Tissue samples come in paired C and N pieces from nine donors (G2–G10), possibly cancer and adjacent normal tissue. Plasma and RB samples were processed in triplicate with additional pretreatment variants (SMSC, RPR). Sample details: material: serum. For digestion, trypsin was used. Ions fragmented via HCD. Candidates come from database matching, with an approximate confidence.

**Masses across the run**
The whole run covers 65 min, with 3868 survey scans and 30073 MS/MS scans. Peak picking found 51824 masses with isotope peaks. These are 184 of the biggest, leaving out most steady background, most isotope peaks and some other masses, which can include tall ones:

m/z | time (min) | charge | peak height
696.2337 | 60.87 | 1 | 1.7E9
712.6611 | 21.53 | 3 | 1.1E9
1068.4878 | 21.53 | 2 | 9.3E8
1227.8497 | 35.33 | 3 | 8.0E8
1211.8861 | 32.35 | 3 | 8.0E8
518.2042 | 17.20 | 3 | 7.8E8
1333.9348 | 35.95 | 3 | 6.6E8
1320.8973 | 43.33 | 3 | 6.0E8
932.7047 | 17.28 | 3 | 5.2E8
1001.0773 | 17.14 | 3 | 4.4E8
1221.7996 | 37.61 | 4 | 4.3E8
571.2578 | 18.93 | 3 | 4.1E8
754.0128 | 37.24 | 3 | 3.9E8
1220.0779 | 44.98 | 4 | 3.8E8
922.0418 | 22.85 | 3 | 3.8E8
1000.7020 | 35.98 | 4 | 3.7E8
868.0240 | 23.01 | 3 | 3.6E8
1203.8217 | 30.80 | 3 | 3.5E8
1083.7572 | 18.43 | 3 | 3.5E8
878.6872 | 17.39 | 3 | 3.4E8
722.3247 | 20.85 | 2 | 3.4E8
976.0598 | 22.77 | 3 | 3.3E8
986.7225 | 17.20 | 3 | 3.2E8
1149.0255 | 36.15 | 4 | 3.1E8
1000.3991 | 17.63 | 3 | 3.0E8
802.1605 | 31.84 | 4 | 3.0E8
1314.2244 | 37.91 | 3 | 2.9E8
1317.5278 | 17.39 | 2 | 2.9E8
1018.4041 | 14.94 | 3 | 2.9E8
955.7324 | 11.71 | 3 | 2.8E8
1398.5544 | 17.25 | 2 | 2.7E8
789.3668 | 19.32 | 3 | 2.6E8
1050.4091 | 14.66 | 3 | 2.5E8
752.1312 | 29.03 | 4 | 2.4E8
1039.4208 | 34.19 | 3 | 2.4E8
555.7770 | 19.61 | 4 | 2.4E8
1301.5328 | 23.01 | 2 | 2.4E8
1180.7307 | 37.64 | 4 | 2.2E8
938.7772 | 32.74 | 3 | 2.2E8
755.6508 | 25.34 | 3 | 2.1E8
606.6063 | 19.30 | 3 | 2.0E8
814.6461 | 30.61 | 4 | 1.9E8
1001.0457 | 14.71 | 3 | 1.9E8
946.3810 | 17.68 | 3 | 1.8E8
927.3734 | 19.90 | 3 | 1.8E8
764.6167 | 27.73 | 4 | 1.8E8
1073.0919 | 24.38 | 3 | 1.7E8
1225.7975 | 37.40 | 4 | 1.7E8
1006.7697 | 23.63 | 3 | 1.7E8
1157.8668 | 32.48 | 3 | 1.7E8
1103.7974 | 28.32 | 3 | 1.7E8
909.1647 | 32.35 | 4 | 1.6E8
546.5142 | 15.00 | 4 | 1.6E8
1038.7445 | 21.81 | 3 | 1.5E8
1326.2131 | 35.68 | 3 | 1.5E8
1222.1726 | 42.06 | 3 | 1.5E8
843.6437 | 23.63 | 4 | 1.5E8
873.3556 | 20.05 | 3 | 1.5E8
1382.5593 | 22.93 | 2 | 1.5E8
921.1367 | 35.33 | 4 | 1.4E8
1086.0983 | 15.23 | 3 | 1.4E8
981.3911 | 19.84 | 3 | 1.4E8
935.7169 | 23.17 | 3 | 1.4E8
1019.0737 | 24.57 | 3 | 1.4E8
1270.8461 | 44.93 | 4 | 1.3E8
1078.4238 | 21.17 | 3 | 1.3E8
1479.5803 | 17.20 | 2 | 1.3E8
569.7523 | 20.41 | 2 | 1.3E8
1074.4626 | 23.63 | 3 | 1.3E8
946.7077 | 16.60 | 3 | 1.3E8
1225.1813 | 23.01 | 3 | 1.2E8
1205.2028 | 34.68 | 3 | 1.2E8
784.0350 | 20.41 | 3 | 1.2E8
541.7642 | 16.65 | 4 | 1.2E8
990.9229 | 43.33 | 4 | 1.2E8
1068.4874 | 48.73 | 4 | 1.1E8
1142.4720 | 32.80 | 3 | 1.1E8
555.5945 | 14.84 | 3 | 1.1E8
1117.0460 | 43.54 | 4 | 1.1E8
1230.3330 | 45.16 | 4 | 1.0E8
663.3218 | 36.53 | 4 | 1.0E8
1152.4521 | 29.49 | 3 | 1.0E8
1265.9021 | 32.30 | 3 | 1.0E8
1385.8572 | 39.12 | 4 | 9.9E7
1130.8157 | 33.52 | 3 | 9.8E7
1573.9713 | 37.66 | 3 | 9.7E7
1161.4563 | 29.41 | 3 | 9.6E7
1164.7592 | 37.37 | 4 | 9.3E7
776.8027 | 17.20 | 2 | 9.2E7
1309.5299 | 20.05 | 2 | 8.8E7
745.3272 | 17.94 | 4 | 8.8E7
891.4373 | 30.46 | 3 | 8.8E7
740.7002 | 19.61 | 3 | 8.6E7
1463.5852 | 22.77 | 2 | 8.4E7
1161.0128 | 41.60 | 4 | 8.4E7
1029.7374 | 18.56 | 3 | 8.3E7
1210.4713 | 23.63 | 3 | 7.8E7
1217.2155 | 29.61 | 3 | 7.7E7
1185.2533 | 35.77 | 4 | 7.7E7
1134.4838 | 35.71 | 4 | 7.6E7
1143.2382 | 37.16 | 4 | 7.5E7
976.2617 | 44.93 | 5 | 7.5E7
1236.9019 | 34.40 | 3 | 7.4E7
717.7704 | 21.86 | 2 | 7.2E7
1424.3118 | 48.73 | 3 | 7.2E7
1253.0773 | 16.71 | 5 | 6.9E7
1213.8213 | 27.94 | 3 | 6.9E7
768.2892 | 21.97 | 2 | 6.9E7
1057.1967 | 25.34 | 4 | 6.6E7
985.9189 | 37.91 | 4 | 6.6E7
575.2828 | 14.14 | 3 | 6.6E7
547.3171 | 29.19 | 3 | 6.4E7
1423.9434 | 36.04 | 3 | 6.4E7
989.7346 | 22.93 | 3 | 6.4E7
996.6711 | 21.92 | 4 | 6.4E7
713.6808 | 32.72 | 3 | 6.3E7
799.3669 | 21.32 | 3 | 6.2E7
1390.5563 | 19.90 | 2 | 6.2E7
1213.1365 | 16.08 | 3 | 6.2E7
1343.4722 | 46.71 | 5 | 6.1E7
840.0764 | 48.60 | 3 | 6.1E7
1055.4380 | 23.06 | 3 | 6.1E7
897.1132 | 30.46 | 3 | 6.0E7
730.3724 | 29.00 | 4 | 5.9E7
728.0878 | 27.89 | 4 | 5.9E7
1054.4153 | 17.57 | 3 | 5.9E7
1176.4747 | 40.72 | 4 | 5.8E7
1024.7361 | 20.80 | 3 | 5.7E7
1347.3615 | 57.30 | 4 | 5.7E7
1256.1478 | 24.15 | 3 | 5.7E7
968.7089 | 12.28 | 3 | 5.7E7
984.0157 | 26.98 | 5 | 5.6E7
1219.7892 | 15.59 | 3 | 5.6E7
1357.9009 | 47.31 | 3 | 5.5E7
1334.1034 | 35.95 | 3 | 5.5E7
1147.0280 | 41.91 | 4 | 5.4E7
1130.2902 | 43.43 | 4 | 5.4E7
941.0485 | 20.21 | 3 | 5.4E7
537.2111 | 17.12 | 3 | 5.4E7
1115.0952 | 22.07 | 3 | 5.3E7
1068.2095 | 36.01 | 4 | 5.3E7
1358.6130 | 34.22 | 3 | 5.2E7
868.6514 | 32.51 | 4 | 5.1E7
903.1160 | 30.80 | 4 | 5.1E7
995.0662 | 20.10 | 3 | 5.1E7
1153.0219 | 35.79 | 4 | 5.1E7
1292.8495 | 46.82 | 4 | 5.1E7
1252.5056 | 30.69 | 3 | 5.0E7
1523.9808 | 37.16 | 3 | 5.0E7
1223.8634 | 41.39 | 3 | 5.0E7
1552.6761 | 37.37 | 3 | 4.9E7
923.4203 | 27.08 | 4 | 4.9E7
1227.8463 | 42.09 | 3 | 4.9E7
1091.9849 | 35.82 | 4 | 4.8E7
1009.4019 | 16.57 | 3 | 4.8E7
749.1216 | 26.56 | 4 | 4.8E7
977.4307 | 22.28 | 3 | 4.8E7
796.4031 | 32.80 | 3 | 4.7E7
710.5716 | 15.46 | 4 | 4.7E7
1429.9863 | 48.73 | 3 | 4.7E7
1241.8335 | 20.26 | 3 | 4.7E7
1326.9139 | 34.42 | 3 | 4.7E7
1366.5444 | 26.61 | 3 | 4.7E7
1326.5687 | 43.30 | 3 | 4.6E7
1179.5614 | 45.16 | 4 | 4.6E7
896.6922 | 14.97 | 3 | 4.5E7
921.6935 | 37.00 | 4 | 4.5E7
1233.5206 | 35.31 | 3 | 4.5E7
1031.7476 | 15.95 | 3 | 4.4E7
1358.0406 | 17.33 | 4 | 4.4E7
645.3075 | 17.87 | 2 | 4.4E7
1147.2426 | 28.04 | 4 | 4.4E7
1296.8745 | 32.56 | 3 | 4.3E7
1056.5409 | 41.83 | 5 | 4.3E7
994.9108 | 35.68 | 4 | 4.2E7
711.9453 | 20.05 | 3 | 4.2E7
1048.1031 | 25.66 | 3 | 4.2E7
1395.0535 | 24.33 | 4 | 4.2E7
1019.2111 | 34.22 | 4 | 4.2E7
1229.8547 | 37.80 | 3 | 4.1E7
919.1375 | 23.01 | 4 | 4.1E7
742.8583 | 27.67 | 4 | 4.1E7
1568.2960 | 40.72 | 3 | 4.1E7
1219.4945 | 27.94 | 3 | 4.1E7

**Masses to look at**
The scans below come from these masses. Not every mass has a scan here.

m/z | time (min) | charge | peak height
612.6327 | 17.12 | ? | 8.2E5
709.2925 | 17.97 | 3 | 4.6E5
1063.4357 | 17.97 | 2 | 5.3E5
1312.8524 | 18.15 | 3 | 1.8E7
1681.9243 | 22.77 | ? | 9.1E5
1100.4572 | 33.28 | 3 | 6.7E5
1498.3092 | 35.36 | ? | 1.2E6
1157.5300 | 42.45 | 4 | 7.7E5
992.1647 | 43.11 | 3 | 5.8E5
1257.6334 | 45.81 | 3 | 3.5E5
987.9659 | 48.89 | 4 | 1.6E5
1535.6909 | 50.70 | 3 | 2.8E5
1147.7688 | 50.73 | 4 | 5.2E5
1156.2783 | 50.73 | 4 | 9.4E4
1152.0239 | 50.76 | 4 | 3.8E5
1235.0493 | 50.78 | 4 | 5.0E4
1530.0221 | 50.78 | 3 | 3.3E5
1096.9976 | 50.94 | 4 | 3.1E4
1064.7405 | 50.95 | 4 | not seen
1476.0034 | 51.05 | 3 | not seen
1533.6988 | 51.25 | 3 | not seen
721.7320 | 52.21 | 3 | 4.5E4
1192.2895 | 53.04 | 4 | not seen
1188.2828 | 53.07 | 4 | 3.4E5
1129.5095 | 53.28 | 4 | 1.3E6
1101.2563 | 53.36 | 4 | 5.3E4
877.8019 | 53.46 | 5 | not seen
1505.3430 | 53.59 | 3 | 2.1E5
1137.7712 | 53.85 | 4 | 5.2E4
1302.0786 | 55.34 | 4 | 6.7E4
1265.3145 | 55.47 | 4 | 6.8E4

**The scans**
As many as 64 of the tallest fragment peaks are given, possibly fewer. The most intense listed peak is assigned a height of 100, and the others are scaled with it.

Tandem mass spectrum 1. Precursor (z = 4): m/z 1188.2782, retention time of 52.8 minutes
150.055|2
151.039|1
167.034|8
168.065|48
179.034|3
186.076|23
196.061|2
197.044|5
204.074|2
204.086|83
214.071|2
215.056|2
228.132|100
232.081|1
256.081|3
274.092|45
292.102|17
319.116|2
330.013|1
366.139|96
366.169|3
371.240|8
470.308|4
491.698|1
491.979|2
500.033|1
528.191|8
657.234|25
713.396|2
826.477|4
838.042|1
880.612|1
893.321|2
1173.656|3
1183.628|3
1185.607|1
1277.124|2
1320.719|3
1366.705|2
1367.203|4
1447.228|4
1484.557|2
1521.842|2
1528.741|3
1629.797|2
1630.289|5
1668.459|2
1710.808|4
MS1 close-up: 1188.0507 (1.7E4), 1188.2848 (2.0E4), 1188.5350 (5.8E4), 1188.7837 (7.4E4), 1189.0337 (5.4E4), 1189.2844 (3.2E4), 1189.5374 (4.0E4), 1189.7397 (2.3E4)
Labelled peaks:
371.240 → y3
470.308 → y4
713.396 → y6
826.477 → y7
1173.656 → y10
1320.719 → y11
168.065 → ox HexNAc-2H2O
186.076 → ox HexNAc-H2O
204.086 → ox HexNAc
274.092 → ox NeuAc-H2O
292.102 → ox NeuAc
366.139 → ox HexHexNAc
528.191 → ox Hex2HexNAc
657.234 → ox HexHexNAcNeuAc
1183.628 → Y1++
1447.228 → Y4++
Candidate: VSNQTLSLFFTVLQDVPVR plus an N-glycan near 2587 Da; its composition is open, probability 0.90

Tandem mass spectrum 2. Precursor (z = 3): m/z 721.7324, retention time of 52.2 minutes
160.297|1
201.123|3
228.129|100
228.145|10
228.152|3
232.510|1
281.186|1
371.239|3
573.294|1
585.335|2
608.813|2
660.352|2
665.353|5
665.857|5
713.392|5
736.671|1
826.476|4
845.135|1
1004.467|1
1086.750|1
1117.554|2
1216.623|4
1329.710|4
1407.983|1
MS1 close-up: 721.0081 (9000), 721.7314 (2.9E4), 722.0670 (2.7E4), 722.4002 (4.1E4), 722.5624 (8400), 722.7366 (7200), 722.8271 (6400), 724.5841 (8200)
Labelled peaks:
371.239 → y3
585.335 → y5
713.392 → y6
826.476 → y7
Candidate: VSNQTLSLFFTVLQDVPVR, probability 0.60

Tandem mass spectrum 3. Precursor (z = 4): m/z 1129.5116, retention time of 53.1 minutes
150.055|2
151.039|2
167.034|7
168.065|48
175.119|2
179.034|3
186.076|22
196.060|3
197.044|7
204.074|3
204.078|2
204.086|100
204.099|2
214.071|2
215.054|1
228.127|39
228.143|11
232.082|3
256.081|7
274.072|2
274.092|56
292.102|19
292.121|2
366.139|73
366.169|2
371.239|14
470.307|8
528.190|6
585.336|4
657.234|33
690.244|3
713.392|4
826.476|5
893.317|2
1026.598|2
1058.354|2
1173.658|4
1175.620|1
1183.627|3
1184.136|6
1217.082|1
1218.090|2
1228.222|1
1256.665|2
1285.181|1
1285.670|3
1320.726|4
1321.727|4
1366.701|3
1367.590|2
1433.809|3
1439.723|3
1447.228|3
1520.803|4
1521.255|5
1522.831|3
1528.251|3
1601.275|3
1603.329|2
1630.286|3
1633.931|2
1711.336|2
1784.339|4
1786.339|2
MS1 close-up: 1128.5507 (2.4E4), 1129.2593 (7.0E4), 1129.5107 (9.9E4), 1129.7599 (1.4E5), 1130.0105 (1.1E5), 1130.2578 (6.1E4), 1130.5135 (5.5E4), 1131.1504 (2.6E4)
Labelled peaks:
175.119 → y1
371.239 → y3
470.307 → y4
585.336 → y5
713.392 → y6
826.476 → y7
1026.598 → y9
1173.658 → y10
1320.726 → y11
1433.809 → y12
1633.931 → y14
168.065 → ox HexNAc-2H2O
186.076 → ox HexNAc-H2O
204.086 → ox HexNAc
274.092 → ox NeuAc-H2O
292.102 → ox NeuAc
366.139 → ox HexHexNAc
528.190 → ox Hex2HexNAc
657.234 → ox HexHexNAcNeuAc
1183.627 → Y1++
1256.665 → Y1+Fuc++
1285.181 → Y2++
1447.228 → Y4++
1528.251 → Y5++
1184.136 → Y1++ isotope
1321.727 → y11 isotope
Candidate: VSN[+2350.8304]QTLSLFFTVLQDVPVR selected as M+1, probability 0.90

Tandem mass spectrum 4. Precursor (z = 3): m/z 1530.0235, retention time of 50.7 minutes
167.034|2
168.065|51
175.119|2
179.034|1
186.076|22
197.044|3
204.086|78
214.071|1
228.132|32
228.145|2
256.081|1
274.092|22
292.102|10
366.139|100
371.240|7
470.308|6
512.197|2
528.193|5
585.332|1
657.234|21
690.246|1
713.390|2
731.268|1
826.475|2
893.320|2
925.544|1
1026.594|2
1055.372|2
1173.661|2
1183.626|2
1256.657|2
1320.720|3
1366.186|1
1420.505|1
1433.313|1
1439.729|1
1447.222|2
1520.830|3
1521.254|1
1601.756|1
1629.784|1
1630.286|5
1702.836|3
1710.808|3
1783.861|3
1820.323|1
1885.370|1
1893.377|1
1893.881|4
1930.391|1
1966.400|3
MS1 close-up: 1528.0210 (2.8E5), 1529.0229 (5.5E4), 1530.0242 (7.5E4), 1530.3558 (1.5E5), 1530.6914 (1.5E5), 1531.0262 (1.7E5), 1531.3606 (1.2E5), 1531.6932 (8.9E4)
Labelled peaks:
175.119 → y1
371.240 → y3
470.308 → y4
585.332 → y5
713.390 → y6
826.475 → y7
925.544 → y8
1026.594 → y9
1173.661 → y10
1320.720 → y11
1520.830 → y13
168.065 → ox HexNAc-2H2O
186.076 → ox HexNAc-H2O
204.086 → ox HexNAc
274.092 → ox NeuAc-H2O
292.102 → ox NeuAc
366.139 → ox HexHexNAc
512.197 → ox HexHexNAcFuc
528.193 → ox Hex2HexNAc
657.234 → ox HexHexNAcNeuAc
1183.626 → Y1++
1256.657 → Y1+Fuc++
1366.186 → Y3++
1447.222 → Y4++
Candidate: VSN[+2424.8671]QTLSLFFTVLQDVPVR, probability 0.90

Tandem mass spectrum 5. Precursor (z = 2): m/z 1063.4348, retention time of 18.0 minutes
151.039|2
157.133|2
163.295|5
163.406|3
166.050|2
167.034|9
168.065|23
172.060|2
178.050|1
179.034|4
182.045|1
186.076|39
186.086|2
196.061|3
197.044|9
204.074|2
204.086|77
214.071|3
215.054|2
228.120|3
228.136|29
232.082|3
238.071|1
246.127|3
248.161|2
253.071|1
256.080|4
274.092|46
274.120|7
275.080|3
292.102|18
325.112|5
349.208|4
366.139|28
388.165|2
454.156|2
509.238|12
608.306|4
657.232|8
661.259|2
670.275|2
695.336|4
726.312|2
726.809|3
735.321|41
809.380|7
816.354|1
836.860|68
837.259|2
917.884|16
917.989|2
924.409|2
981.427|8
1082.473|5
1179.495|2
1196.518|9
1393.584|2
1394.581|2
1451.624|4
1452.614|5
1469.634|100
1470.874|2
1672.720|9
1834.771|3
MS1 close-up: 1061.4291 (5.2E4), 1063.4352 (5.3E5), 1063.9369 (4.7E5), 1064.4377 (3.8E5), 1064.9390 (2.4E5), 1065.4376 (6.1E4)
Labelled peaks:
248.161 → y2
349.208 → y3
509.238 → y4
608.306 → y5
695.336 → y6
809.380 → y7
924.409 → y8
981.427 → y9
1082.473 → y10
1196.518 → y11
274.120 → b2
388.165 → b3
661.259 → b6
1179.495 → y11-NH3
246.127 → a2
168.065 → ox HexNAc-2H2O
186.076 → ox HexNAc-H2O
204.086 → ox HexNAc
274.092 → ox NeuAc-H2O
292.102 → ox NeuAc
366.139 → ox HexHexNAc
657.232 → ox HexHexNAcNeuAc
735.321 → Y0++
836.860 → Y1++
1469.634 → Y0
1672.720 → Y1
275.080 → int. C[+57.0215]N
Candidate: LC[+57.0215]NTGDNSVC[+57.0215]TTK, carrying O-linked sugar of composition HexNAc1Hex1NeuAc1 (+656.228 Da) at an undetermined site, probability 0.90

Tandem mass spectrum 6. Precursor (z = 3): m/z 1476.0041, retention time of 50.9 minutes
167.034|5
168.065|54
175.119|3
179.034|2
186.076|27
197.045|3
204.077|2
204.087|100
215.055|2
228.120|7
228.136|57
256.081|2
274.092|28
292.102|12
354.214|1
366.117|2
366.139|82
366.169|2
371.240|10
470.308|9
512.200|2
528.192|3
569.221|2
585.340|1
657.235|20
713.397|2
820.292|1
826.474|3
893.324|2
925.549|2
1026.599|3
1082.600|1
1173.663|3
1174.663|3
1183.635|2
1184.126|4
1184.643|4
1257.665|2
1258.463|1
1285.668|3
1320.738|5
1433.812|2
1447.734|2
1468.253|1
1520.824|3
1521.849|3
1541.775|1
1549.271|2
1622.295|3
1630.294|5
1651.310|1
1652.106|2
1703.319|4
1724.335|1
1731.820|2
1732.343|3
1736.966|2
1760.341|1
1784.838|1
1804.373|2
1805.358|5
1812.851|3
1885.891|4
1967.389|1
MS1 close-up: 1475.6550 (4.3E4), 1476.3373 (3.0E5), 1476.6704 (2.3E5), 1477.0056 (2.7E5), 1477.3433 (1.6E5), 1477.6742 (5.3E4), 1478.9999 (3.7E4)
Labelled peaks: no ion series assigned
Candidate: no reliable match

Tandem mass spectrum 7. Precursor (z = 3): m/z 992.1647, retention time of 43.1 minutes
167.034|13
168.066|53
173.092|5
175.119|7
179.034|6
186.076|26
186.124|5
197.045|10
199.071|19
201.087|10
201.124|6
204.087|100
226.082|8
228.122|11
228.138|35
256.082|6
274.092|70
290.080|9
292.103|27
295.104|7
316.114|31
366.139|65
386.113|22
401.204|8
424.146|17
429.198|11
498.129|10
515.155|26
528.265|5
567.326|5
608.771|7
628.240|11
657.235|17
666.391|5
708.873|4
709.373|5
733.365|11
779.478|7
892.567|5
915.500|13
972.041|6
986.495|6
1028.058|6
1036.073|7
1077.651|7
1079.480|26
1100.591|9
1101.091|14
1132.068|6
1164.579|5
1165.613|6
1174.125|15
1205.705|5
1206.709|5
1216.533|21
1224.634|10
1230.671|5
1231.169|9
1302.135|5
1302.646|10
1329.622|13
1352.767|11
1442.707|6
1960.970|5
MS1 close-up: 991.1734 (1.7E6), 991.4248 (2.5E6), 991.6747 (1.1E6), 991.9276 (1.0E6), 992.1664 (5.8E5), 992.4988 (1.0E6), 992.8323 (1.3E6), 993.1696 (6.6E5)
Labelled peaks:
567.326 → y4
666.391 → y5
779.478 → y6
892.567 → y7
1077.651 → y9
1205.705 → y10
1352.767 → y11
915.500 → y15++
972.041 → y16++
1036.073 → y17++
1100.591 → y18++
1174.125 → y19++
1230.671 → y20++
226.082 → b2
386.113 → b3
515.155 → b4
628.240 → b5
1165.613 → y19-NH3++
498.129 → b4-NH3
986.495 → precursor-NH3+++
1101.091 → y18++ isotope
1206.709 → y10 isotope
1231.169 → y20++ isotope
Candidate: [-17.0265]-QNC[+57.0215]ELFEQLGEYKFQNALLVRYTK, probability 0.99
Apparently also in the isolation window: AEDLVGKSLYVSATVILHSGSDMVQAER (3+, m/z 992.51): y1 175.119, b2 201.087, b3 316.114, b4 429.198, b5 528.265, y6 733.365, y10 1079.480, y11 1216.533, y12 1329.622, y13 1442.707

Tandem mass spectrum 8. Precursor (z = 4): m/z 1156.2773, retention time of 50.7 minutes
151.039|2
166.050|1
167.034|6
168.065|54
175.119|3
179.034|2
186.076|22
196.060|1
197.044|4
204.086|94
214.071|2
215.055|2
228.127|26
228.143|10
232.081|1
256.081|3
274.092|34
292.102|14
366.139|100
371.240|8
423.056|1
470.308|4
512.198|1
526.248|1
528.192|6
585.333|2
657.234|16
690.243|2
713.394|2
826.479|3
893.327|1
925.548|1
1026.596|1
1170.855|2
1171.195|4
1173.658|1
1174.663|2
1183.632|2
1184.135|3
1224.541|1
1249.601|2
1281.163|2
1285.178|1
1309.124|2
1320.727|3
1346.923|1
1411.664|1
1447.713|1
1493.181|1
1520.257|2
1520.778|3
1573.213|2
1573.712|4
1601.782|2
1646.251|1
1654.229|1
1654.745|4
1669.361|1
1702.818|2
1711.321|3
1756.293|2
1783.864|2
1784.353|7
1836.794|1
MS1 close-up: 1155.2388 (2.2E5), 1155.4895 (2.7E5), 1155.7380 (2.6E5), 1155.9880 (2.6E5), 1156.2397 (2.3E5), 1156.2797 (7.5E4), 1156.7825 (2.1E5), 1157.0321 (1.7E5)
Labelled peaks:
175.119 → y1
371.240 → y3
470.308 → y4
585.333 → y5
713.394 → y6
826.479 → y7
925.548 → y8
1026.596 → y9
1173.658 → y10
1320.727 → y11
168.065 → ox HexNAc-2H2O
186.076 → ox HexNAc-H2O
204.086 → ox HexNAc
366.139 → ox HexHexNAc
512.198 → ox HexHexNAcFuc
528.192 → ox Hex2HexNAc
1183.632 → Y1++
1285.178 → Y2++
1174.663 → y10 isotope
1184.135 → Y1++ isotope
Candidate: VSNQTLSLFFTVLQDVPVR plus an N-glycan near 2458 Da; its composition is open, taking the precursor as the M+1 isotope peak, probability 0.90

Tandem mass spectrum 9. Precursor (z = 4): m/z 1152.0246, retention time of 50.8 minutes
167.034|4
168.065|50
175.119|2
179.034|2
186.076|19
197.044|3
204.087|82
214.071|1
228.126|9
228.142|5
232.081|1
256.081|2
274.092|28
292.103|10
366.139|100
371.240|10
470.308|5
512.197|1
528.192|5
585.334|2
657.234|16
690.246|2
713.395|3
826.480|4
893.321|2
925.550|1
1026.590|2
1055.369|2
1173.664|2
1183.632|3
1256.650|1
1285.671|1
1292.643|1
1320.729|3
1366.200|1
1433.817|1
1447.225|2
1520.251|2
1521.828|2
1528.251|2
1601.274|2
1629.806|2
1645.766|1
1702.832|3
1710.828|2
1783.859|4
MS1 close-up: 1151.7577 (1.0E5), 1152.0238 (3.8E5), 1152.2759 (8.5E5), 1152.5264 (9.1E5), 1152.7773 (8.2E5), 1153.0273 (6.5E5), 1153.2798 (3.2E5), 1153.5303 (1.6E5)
Labelled peaks:
175.119 → y1
371.240 → y3
470.308 → y4
585.334 → y5
713.395 → y6
826.480 → y7
925.550 → y8
1026.590 → y9
1173.664 → y10
1320.729 → y11
1433.817 → y12
168.065 → ox HexNAc-2H2O
186.076 → ox HexNAc-H2O
204.087 → ox HexNAc
366.139 → ox HexHexNAc
512.197 → ox HexHexNAcFuc
528.192 → ox Hex2HexNAc
1183.632 → Y1++
1256.650 → Y1+Fuc++
1366.200 → Y3++
1447.225 → Y4++
1528.251 → Y5++
Candidate: VSNQTLSLFFTVLQDVPVR carrying about 2442 Da of N-glycan of unsettled composition, probability 0.90

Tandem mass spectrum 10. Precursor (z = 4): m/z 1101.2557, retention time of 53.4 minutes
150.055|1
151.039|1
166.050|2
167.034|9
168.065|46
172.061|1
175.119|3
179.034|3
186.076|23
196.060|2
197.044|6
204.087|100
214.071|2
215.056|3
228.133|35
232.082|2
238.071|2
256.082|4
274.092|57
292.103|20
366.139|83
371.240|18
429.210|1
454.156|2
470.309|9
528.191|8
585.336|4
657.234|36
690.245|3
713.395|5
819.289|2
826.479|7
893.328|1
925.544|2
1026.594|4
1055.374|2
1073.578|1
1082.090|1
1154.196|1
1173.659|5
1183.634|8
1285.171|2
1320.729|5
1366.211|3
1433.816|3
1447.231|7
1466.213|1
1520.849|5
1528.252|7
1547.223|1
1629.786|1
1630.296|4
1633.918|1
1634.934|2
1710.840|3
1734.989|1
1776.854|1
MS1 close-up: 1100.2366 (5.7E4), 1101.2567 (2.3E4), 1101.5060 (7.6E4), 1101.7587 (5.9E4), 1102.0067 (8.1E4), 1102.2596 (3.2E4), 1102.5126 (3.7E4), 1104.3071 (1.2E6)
Labelled peaks:
175.119 → y1
371.240 → y3
470.309 → y4
585.336 → y5
713.395 → y6
826.479 → y7
925.544 → y8
1026.594 → y9
1173.659 → y10
1320.729 → y11
1433.816 → y12
1520.849 → y13
1633.918 → y14
1734.989 → y15
429.210 → b4
168.065 → ox HexNAc-2H2O
186.076 → ox HexNAc-H2O
204.087 → ox HexNAc
366.139 → ox HexHexNAc
528.191 → ox Hex2HexNAc
1082.090 → Y0++
1183.634 → Y1++
1285.171 → Y2++
1366.211 → Y3++
1447.231 → Y4++
1528.252 → Y5++
1634.934 → y14 isotope
Candidate: VSNQTLSLFFTVLQDVPVR with an N-glycan of about 2239 Da, composition not settled, probability 0.90

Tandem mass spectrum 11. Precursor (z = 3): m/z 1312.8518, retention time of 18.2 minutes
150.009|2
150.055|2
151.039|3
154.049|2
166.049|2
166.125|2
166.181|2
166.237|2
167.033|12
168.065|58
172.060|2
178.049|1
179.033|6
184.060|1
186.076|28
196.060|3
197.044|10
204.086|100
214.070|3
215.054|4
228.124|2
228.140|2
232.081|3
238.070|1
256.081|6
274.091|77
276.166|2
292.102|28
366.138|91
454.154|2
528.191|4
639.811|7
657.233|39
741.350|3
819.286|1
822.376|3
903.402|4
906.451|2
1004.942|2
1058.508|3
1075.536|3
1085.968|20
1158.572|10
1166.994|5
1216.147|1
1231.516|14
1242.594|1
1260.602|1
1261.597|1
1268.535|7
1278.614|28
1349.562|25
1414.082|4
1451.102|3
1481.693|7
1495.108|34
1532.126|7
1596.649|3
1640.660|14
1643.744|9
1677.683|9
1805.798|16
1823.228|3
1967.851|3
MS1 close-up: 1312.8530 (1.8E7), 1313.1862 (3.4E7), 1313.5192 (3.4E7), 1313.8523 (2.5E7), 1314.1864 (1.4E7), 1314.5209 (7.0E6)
Labelled peaks: no ion series assigned
Candidate: unassigned

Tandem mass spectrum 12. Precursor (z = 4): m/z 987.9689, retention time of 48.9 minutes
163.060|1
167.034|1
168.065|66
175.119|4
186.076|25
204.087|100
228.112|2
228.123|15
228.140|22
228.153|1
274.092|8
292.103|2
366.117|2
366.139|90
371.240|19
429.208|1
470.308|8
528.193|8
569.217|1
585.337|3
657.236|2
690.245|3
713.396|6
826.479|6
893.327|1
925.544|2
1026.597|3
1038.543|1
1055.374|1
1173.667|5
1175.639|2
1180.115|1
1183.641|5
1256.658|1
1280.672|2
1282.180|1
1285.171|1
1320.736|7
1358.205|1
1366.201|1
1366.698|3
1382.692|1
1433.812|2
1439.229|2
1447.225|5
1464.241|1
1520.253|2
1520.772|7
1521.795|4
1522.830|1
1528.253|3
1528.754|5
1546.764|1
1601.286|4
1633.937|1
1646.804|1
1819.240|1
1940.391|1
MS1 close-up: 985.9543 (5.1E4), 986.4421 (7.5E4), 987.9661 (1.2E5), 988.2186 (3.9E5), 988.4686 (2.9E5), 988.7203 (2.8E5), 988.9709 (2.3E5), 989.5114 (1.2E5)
Labelled peaks:
175.119 → y1
371.240 → y3
470.308 → y4
585.337 → y5
713.396 → y6
826.479 → y7
925.544 → y8
1026.597 → y9
1173.667 → y10
1320.736 → y11
1433.812 → y12
1633.937 → y14
429.208 → b4
168.065 → ox HexNAc-2H2O
186.076 → ox HexNAc-H2O
204.087 → ox HexNAc
366.139 → ox HexHexNAc
528.193 → ox Hex2HexNAc
1183.641 → Y1++
1285.171 → Y2++
1366.201 → Y3++
1447.225 → Y4++
1528.253 → Y5++
1366.698 → Y3++ isotope
1528.754 → Y5++ isotope
Candidate: VSNQTLSLFFTVLQDVPVR plus an N-glycan near 1785 Da; its composition is open, taking the precursor as the M+1 isotope peak, probability 0.90

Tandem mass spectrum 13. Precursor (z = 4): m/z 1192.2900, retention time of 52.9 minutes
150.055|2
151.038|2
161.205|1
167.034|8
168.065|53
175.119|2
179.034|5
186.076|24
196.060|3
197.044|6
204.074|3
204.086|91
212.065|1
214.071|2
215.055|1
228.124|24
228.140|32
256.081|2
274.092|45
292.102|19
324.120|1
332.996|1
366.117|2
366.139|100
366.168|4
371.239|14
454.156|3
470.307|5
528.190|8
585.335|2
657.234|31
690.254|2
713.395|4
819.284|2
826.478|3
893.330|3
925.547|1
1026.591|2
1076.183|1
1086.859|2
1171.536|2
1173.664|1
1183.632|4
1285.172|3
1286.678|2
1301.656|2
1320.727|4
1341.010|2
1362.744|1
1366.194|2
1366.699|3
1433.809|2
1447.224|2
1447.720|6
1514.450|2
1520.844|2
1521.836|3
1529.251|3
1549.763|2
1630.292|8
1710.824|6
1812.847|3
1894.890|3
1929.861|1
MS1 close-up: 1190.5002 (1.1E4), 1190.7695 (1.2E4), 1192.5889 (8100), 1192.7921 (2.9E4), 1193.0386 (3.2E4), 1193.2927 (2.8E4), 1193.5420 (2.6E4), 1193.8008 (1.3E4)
Labelled peaks:
175.119 → y1
371.239 → y3
470.307 → y4
585.335 → y5
713.395 → y6
826.478 → y7
925.547 → y8
1026.591 → y9
1173.664 → y10
1320.727 → y11
1433.809 → y12
1520.844 → y13
168.065 → ox HexNAc-2H2O
186.076 → ox HexNAc-H2O
204.086 → ox HexNAc
274.092 → ox NeuAc-H2O
292.102 → ox NeuAc
366.139 → ox HexHexNAc
528.190 → ox Hex2HexNAc
657.234 → ox HexHexNAcNeuAc
1183.632 → Y1++
1285.172 → Y2++
1366.194 → Y3++
1447.224 → Y4++
1366.699 → Y3++ isotope
1447.720 → Y4++ isotope
1521.836 → y13 isotope
Candidate: VSNQTLSLFFTVLQDVPVR plus an N-glycan near 2603 Da; its composition is open, probability 0.90

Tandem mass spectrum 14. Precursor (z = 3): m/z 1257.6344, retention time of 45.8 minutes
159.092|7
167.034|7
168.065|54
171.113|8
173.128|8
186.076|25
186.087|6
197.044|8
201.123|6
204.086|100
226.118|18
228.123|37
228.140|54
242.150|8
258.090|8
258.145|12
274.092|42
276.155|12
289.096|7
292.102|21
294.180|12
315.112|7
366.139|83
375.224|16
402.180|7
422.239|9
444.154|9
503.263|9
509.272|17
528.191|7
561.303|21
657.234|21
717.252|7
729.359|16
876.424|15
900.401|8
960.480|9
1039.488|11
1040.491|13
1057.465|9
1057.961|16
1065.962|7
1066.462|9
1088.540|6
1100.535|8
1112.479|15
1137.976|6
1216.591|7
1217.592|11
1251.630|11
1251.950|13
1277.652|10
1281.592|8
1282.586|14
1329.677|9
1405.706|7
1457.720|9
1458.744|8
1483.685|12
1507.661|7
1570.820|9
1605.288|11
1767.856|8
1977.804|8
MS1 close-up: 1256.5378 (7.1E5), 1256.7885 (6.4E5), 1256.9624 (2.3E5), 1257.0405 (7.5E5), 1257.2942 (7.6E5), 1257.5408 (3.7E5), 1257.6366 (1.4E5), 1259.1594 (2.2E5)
Labelled peaks:
276.155 → y2
375.224 → y3
561.303 → y4
960.480 → y8
1088.540 → y9
1216.591 → y10
1329.677 → y11
1457.720 → y12
1570.820 → y13
201.123 → b2
258.145 → b3
1767.856 → b16
173.128 → a2
159.092 → imm. W
1217.592 → y10 isotope
Candidate: SLGFC[+57.0215]DTTNKGLFQVVSGGMVLQLQQGDQVWVEK selected as M+2, probability 0.85

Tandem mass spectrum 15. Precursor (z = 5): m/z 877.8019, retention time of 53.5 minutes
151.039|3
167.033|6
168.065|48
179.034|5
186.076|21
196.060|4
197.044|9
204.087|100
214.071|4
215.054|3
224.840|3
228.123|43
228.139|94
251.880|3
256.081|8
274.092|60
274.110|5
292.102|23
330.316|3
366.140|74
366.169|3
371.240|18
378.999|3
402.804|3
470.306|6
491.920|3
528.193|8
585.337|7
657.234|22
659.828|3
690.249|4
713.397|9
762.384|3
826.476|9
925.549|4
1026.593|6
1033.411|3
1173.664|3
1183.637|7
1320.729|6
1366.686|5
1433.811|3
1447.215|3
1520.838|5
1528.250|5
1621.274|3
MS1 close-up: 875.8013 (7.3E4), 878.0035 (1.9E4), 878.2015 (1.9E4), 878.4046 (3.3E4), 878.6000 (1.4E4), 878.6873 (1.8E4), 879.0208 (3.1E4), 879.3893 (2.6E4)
Labelled peaks:
371.240 → y3
470.306 → y4
585.337 → y5
713.397 → y6
826.476 → y7
925.549 → y8
1026.593 → y9
1173.664 → y10
1320.729 → y11
1433.811 → y12
1520.838 → y13
168.065 → ox HexNAc-2H2O
186.076 → ox HexNAc-H2O
204.087 → ox HexNAc
274.092 → ox NeuAc-H2O
292.102 → ox NeuAc
366.140 → ox HexHexNAc
528.193 → ox Hex2HexNAc
657.234 → ox HexHexNAcNeuAc
1183.637 → Y1++
1447.215 → Y4++
1528.250 → Y5++
Candidate: VSNQTLSLFFTVLQDVPVR, glycosylated (about 2222 Da of glycan, composition uncertain), probability 0.90

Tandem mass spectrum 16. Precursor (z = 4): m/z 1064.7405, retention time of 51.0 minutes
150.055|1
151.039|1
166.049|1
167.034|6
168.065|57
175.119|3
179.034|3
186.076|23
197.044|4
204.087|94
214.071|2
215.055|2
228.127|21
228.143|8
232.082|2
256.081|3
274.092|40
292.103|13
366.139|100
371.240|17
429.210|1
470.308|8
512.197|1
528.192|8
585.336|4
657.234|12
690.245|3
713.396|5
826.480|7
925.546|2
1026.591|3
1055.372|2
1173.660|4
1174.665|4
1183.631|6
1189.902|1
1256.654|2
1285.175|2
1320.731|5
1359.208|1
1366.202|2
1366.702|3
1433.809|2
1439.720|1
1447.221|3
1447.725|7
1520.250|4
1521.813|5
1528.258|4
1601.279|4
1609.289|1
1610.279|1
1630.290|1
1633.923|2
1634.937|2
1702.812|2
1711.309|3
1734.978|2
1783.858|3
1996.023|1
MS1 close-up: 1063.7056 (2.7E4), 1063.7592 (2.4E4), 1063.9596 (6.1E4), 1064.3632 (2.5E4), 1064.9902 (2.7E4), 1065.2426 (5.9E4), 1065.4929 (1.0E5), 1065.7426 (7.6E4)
Labelled peaks:
175.119 → y1
371.240 → y3
470.308 → y4
585.336 → y5
713.396 → y6
826.480 → y7
925.546 → y8
1026.591 → y9
1173.660 → y10
1320.731 → y11
1433.809 → y12
1633.923 → y14
1734.978 → y15
429.210 → b4
168.065 → ox HexNAc-2H2O
186.076 → ox HexNAc-H2O
204.087 → ox HexNAc
366.139 → ox HexHexNAc
512.197 → ox HexHexNAcFuc
528.192 → ox Hex2HexNAc
1183.631 → Y1++
1256.654 → Y1+Fuc++
1285.175 → Y2++
1366.202 → Y3++
1447.221 → Y4++
1528.258 → Y5++
1174.665 → y10 isotope
1366.702 → Y3++ isotope
1447.725 → Y4++ isotope
1634.937 → y14 isotope
Candidate: VSNQTLSLFFTVLQDVPVR carrying about 2093 Da of N-glycan of unsettled composition, probability 0.90

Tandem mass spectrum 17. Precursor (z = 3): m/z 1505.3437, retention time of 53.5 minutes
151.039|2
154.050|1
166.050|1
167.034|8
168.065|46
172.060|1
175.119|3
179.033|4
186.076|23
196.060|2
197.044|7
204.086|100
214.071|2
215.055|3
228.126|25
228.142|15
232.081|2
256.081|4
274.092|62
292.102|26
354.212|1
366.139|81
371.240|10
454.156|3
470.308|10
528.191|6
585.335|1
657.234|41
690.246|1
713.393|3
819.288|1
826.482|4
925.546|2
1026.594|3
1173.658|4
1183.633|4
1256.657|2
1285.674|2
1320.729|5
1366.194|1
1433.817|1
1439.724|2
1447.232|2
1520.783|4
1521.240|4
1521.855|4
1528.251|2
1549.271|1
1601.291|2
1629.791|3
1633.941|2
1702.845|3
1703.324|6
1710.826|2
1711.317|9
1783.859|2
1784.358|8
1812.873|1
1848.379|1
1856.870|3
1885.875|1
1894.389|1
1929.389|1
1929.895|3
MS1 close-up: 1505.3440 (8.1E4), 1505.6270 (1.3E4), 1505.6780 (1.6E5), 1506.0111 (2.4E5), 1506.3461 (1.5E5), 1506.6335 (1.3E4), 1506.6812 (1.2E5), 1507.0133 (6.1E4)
Labelled peaks:
175.119 → y1
371.240 → y3
470.308 → y4
585.335 → y5
713.393 → y6
826.482 → y7
925.546 → y8
1026.594 → y9
1173.658 → y10
1320.729 → y11
1433.817 → y12
1633.941 → y14
354.212 → y3-NH3
168.065 → ox HexNAc-2H2O
186.076 → ox HexNAc-H2O
204.086 → ox HexNAc
274.092 → ox NeuAc-H2O
292.102 → ox NeuAc
366.139 → ox HexHexNAc
528.191 → ox Hex2HexNAc
657.234 → ox HexHexNAcNeuAc
1183.633 → Y1++
1256.657 → Y1+Fuc++
1366.194 → Y3++
1447.232 → Y4++
1528.251 → Y5++
Candidate: VSN[+2350.8304]QTLSLFFTVLQDVPVR, probability 0.90

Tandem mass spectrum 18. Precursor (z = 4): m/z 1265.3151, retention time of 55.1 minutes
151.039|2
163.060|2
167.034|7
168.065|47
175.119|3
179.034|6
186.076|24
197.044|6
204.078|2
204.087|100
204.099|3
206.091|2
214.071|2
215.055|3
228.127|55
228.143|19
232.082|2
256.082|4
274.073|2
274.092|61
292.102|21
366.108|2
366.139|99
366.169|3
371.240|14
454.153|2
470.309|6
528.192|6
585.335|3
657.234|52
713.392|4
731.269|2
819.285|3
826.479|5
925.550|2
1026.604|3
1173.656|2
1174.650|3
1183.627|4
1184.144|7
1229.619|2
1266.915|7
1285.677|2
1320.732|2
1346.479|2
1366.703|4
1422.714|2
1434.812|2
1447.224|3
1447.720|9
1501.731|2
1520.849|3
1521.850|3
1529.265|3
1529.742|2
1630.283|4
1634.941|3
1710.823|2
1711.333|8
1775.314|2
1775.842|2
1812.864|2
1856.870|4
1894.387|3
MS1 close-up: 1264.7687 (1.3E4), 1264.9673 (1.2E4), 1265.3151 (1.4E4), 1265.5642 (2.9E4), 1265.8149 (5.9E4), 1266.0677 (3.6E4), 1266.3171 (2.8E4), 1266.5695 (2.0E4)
Labelled peaks:
175.119 → y1
371.240 → y3
470.309 → y4
585.335 → y5
713.392 → y6
826.479 → y7
925.550 → y8
1026.604 → y9
1173.656 → y10
1320.732 → y11
1520.849 → y13
168.065 → ox HexNAc-2H2O
186.076 → ox HexNAc-H2O
204.087 → ox HexNAc
274.092 → ox NeuAc-H2O
292.102 → ox NeuAc
366.139 → ox HexHexNAc
528.192 → ox Hex2HexNAc
657.234 → ox HexHexNAcNeuAc
1183.627 → Y1++
1447.224 → Y4++
1174.650 → y10 isotope
1447.720 → Y4++ isotope
1521.850 → y13 isotope
Candidate: VSNQTLSLFFTVLQDVPVR carrying about 2895 Da of N-glycan of unsettled composition, probability 0.90

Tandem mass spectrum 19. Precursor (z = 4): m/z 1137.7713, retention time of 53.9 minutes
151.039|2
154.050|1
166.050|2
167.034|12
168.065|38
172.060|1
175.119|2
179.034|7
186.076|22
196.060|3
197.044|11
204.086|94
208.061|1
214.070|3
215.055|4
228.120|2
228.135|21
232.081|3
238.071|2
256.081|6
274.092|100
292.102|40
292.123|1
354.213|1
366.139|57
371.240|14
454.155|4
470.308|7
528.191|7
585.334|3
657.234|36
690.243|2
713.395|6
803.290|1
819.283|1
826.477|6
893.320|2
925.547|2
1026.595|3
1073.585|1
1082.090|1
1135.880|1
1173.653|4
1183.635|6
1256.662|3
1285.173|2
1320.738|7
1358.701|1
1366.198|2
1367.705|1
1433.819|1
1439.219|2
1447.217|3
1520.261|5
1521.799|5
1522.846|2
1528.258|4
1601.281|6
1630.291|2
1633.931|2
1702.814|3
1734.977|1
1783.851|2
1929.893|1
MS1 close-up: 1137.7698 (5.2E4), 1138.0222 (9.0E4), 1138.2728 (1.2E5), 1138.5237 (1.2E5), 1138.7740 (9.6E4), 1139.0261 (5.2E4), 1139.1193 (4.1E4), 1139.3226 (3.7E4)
Labelled peaks:
175.119 → y1
371.240 → y3
470.308 → y4
585.334 → y5
713.395 → y6
826.477 → y7
925.547 → y8
1026.595 → y9
1173.653 → y10
1320.738 → y11
1433.819 → y12
1633.931 → y14
1734.977 → y15
354.213 → y3-NH3
168.065 → ox HexNAc-2H2O
186.076 → ox HexNAc-H2O
204.086 → ox HexNAc
366.139 → ox HexHexNAc
528.191 → ox Hex2HexNAc
1082.090 → Y0++
1183.635 → Y1++
1256.662 → Y1+Fuc++
1285.173 → Y2++
1366.198 → Y3++
1447.217 → Y4++
1528.258 → Y5++
Candidate: VSNQTLSLFFTVLQDVPVR plus an N-glycan near 2385 Da; its composition is open, probability 0.90

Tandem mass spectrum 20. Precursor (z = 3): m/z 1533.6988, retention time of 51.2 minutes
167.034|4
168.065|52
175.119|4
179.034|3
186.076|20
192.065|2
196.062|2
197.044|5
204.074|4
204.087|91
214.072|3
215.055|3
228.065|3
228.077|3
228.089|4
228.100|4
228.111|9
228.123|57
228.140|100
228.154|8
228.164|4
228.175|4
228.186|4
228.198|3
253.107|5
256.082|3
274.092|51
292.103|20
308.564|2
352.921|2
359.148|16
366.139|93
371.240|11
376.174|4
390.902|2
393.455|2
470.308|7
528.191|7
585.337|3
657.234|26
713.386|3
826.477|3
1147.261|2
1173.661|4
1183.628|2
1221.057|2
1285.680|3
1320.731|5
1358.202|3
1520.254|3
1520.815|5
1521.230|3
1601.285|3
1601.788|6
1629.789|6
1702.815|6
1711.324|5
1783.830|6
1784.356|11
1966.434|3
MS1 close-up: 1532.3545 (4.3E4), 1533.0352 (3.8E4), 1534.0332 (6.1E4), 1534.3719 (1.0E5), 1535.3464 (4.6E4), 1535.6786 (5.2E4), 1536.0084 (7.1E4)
Labelled peaks:
175.119 → y1
371.240 → y3
470.308 → y4
585.337 → y5
826.477 → y7
1173.661 → y10
1320.731 → y11
168.065 → ox HexNAc-2H2O
186.076 → ox HexNAc-H2O
204.087 → ox HexNAc
274.092 → ox NeuAc-H2O
292.103 → ox NeuAc
366.139 → ox HexHexNAc
528.191 → ox Hex2HexNAc
657.234 → ox HexHexNAcNeuAc
1183.628 → Y1++
1358.202 → Y2+Fuc++
Candidate: VSNQTLSLFFTVLQDVPVR carrying about 2434 Da of N-glycan of unsettled composition, taking the precursor as the M+2 isotope peak, probability 0.90

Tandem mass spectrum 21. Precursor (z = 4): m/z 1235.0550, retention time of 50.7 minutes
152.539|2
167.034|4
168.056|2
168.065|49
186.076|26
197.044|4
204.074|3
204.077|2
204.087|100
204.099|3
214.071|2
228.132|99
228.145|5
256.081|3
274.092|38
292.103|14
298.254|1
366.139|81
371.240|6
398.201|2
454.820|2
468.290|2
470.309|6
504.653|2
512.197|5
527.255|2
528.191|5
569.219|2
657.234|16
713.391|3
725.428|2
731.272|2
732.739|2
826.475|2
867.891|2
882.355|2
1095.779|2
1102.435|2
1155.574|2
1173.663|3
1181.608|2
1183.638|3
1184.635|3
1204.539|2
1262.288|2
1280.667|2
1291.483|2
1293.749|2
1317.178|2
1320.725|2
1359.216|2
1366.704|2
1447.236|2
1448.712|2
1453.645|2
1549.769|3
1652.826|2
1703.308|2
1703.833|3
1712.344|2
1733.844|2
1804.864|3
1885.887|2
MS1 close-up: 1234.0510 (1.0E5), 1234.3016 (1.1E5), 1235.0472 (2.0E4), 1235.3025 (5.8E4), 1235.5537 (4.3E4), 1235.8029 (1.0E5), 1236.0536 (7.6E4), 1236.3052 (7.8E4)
Labelled peaks:
371.240 → y3
470.309 → y4
713.391 → y6
826.475 → y7
1173.663 → y10
1320.725 → y11
168.065 → ox HexNAc-2H2O
186.076 → ox HexNAc-H2O
204.087 → ox HexNAc
274.092 → ox NeuAc-H2O
292.103 → ox NeuAc
366.139 → ox HexHexNAc
512.197 → ox HexHexNAcFuc
528.191 → ox Hex2HexNAc
657.234 → ox HexHexNAcNeuAc
1183.638 → Y1++
1447.236 → Y4++
Candidate: VSNQTLSLFFTVLQDVPVR, glycosylated (about 2774 Da of glycan, composition uncertain), probability 0.90

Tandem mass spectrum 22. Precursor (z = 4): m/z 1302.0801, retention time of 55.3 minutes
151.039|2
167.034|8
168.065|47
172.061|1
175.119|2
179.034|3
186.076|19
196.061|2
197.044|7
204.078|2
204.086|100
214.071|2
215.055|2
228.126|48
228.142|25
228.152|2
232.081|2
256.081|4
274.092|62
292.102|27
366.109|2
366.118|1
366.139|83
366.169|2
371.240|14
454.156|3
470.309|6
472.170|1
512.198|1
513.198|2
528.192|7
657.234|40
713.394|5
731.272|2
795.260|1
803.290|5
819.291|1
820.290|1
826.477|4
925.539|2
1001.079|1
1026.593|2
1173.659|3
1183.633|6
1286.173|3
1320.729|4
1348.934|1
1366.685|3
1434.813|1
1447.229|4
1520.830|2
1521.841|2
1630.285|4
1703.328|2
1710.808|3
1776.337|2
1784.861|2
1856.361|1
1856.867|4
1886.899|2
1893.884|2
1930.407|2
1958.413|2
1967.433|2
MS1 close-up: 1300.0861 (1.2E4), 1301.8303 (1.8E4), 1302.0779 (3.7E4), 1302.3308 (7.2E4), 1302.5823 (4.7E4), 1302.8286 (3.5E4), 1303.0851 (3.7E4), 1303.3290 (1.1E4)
Labelled peaks:
175.119 → y1
371.240 → y3
470.309 → y4
713.394 → y6
826.477 → y7
925.539 → y8
1026.593 → y9
1173.659 → y10
1320.729 → y11
168.065 → ox HexNAc-2H2O
186.076 → ox HexNAc-H2O
204.086 → ox HexNAc
366.139 → ox HexHexNAc
528.192 → ox Hex2HexNAc
1183.633 → Y1++
1447.229 → Y4++
Candidate: VSNQTLSLFFTVLQDVPVR with an N-glycan of about 3042 Da, composition not settled, probability 0.90

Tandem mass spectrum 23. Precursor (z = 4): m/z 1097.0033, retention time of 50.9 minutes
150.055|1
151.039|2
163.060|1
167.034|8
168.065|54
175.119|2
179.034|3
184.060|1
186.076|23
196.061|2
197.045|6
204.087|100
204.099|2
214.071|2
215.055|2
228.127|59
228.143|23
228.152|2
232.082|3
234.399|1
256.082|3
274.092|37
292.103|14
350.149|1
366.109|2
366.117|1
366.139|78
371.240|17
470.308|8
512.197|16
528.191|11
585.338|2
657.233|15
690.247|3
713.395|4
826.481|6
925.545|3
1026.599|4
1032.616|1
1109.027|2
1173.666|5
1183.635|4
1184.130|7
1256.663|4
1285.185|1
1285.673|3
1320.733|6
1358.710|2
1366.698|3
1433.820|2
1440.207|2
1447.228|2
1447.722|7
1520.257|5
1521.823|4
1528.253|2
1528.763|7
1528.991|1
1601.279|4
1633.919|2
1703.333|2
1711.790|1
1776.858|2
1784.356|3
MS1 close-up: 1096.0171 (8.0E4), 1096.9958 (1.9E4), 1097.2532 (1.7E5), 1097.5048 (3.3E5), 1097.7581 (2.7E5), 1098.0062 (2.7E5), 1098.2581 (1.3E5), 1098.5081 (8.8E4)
Labelled peaks:
175.119 → y1
371.240 → y3
470.308 → y4
585.338 → y5
713.395 → y6
826.481 → y7
925.545 → y8
1026.599 → y9
1173.666 → y10
1320.733 → y11
1433.820 → y12
1633.919 → y14
168.065 → ox HexNAc-2H2O
186.076 → ox HexNAc-H2O
204.087 → ox HexNAc
274.092 → ox NeuAc-H2O
292.103 → ox NeuAc
366.139 → ox HexHexNAc
512.197 → ox HexHexNAcFuc
528.191 → ox Hex2HexNAc
657.233 → ox HexHexNAcNeuAc
1183.635 → Y1++
1256.663 → Y1+Fuc++
1285.185 → Y2++
1447.228 → Y4++
1528.253 → Y5++
1184.130 → Y1++ isotope
1447.722 → Y4++ isotope
1528.763 → Y5++ isotope
Candidate: VSN[+2221.7878]QTLSLFFTVLQDVPVR, probability 0.90

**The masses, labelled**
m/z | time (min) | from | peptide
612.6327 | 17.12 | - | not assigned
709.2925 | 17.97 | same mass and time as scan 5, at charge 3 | LC[+57.0215]NTGDNSVC[+57.0215]TTK, carrying O-linked sugar of composition HexNAc1Hex1NeuAc1 (+656.228 Da) at an undetermined site
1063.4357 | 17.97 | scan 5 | LC[+57.0215]NTGDNSVC[+57.0215]TTK, carrying O-linked sugar of composition HexNAc1Hex1NeuAc1 (+656.228 Da) at an undetermined site
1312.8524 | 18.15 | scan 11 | not assigned
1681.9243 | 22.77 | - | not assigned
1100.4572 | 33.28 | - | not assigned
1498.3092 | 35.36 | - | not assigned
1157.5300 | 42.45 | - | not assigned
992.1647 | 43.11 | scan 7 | [-17.0265]-QNC[+57.0215]ELFEQLGEYKFQNALLVRYTK
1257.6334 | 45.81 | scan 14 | SLGFC[+57.0215]DTTNKGLFQVVSGGMVLQLQQGDQVWVEK selected as M+2
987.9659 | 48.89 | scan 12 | VSNQTLSLFFTVLQDVPVR plus an N-glycan near 1785 Da; its composition is open, taking the precursor as the M+1 isotope peak
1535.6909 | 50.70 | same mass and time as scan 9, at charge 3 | VSNQTLSLFFTVLQDVPVR plus an N-glycan near 2442 Da; its composition is open
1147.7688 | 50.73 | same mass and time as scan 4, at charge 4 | VSN[+2424.8671]QTLSLFFTVLQDVPVR
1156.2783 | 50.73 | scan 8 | VSNQTLSLFFTVLQDVPVR carrying about 2458 Da of N-glycan of unsettled composition, taking the precursor as the M+1 isotope peak
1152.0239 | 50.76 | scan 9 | VSNQTLSLFFTVLQDVPVR with an N-glycan of about 2442 Da, composition not settled
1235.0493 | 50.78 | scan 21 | VSNQTLSLFFTVLQDVPVR, glycosylated (about 2774 Da of glycan, composition uncertain)
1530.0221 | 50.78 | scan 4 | VSN[+2424.8671]QTLSLFFTVLQDVPVR
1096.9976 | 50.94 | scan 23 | VSN[+2221.7878]QTLSLFFTVLQDVPVR
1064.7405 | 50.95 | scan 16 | VSNQTLSLFFTVLQDVPVR carrying about 2093 Da of N-glycan of unsettled composition
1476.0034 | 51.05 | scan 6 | not assigned
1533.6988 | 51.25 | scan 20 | VSNQTLSLFFTVLQDVPVR carrying about 2434 Da of N-glycan of unsettled composition, taking the precursor as the M+2 isotope peak
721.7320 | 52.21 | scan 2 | VSNQTLSLFFTVLQDVPVR (uncertain)
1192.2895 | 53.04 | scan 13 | VSNQTLSLFFTVLQDVPVR, glycosylated (about 2603 Da of glycan, composition uncertain)
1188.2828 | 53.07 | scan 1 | VSNQTLSLFFTVLQDVPVR, glycosylated (about 2587 Da of glycan, composition uncertain)
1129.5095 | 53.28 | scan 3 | VSN[+2350.8304]QTLSLFFTVLQDVPVR selected as M+1
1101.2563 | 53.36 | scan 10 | VSNQTLSLFFTVLQDVPVR with an N-glycan of about 2239 Da, composition not settled
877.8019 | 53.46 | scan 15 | VSNQTLSLFFTVLQDVPVR plus an N-glycan near 2222 Da; its composition is open
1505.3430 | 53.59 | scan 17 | VSN[+2350.8304]QTLSLFFTVLQDVPVR
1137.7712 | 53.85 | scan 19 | VSNQTLSLFFTVLQDVPVR carrying about 2385 Da of N-glycan of unsettled composition
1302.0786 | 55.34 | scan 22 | VSNQTLSLFFTVLQDVPVR carrying about 3042 Da of N-glycan of unsettled composition
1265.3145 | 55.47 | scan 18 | VSNQTLSLFFTVLQDVPVR carrying about 2895 Da of N-glycan of unsettled composition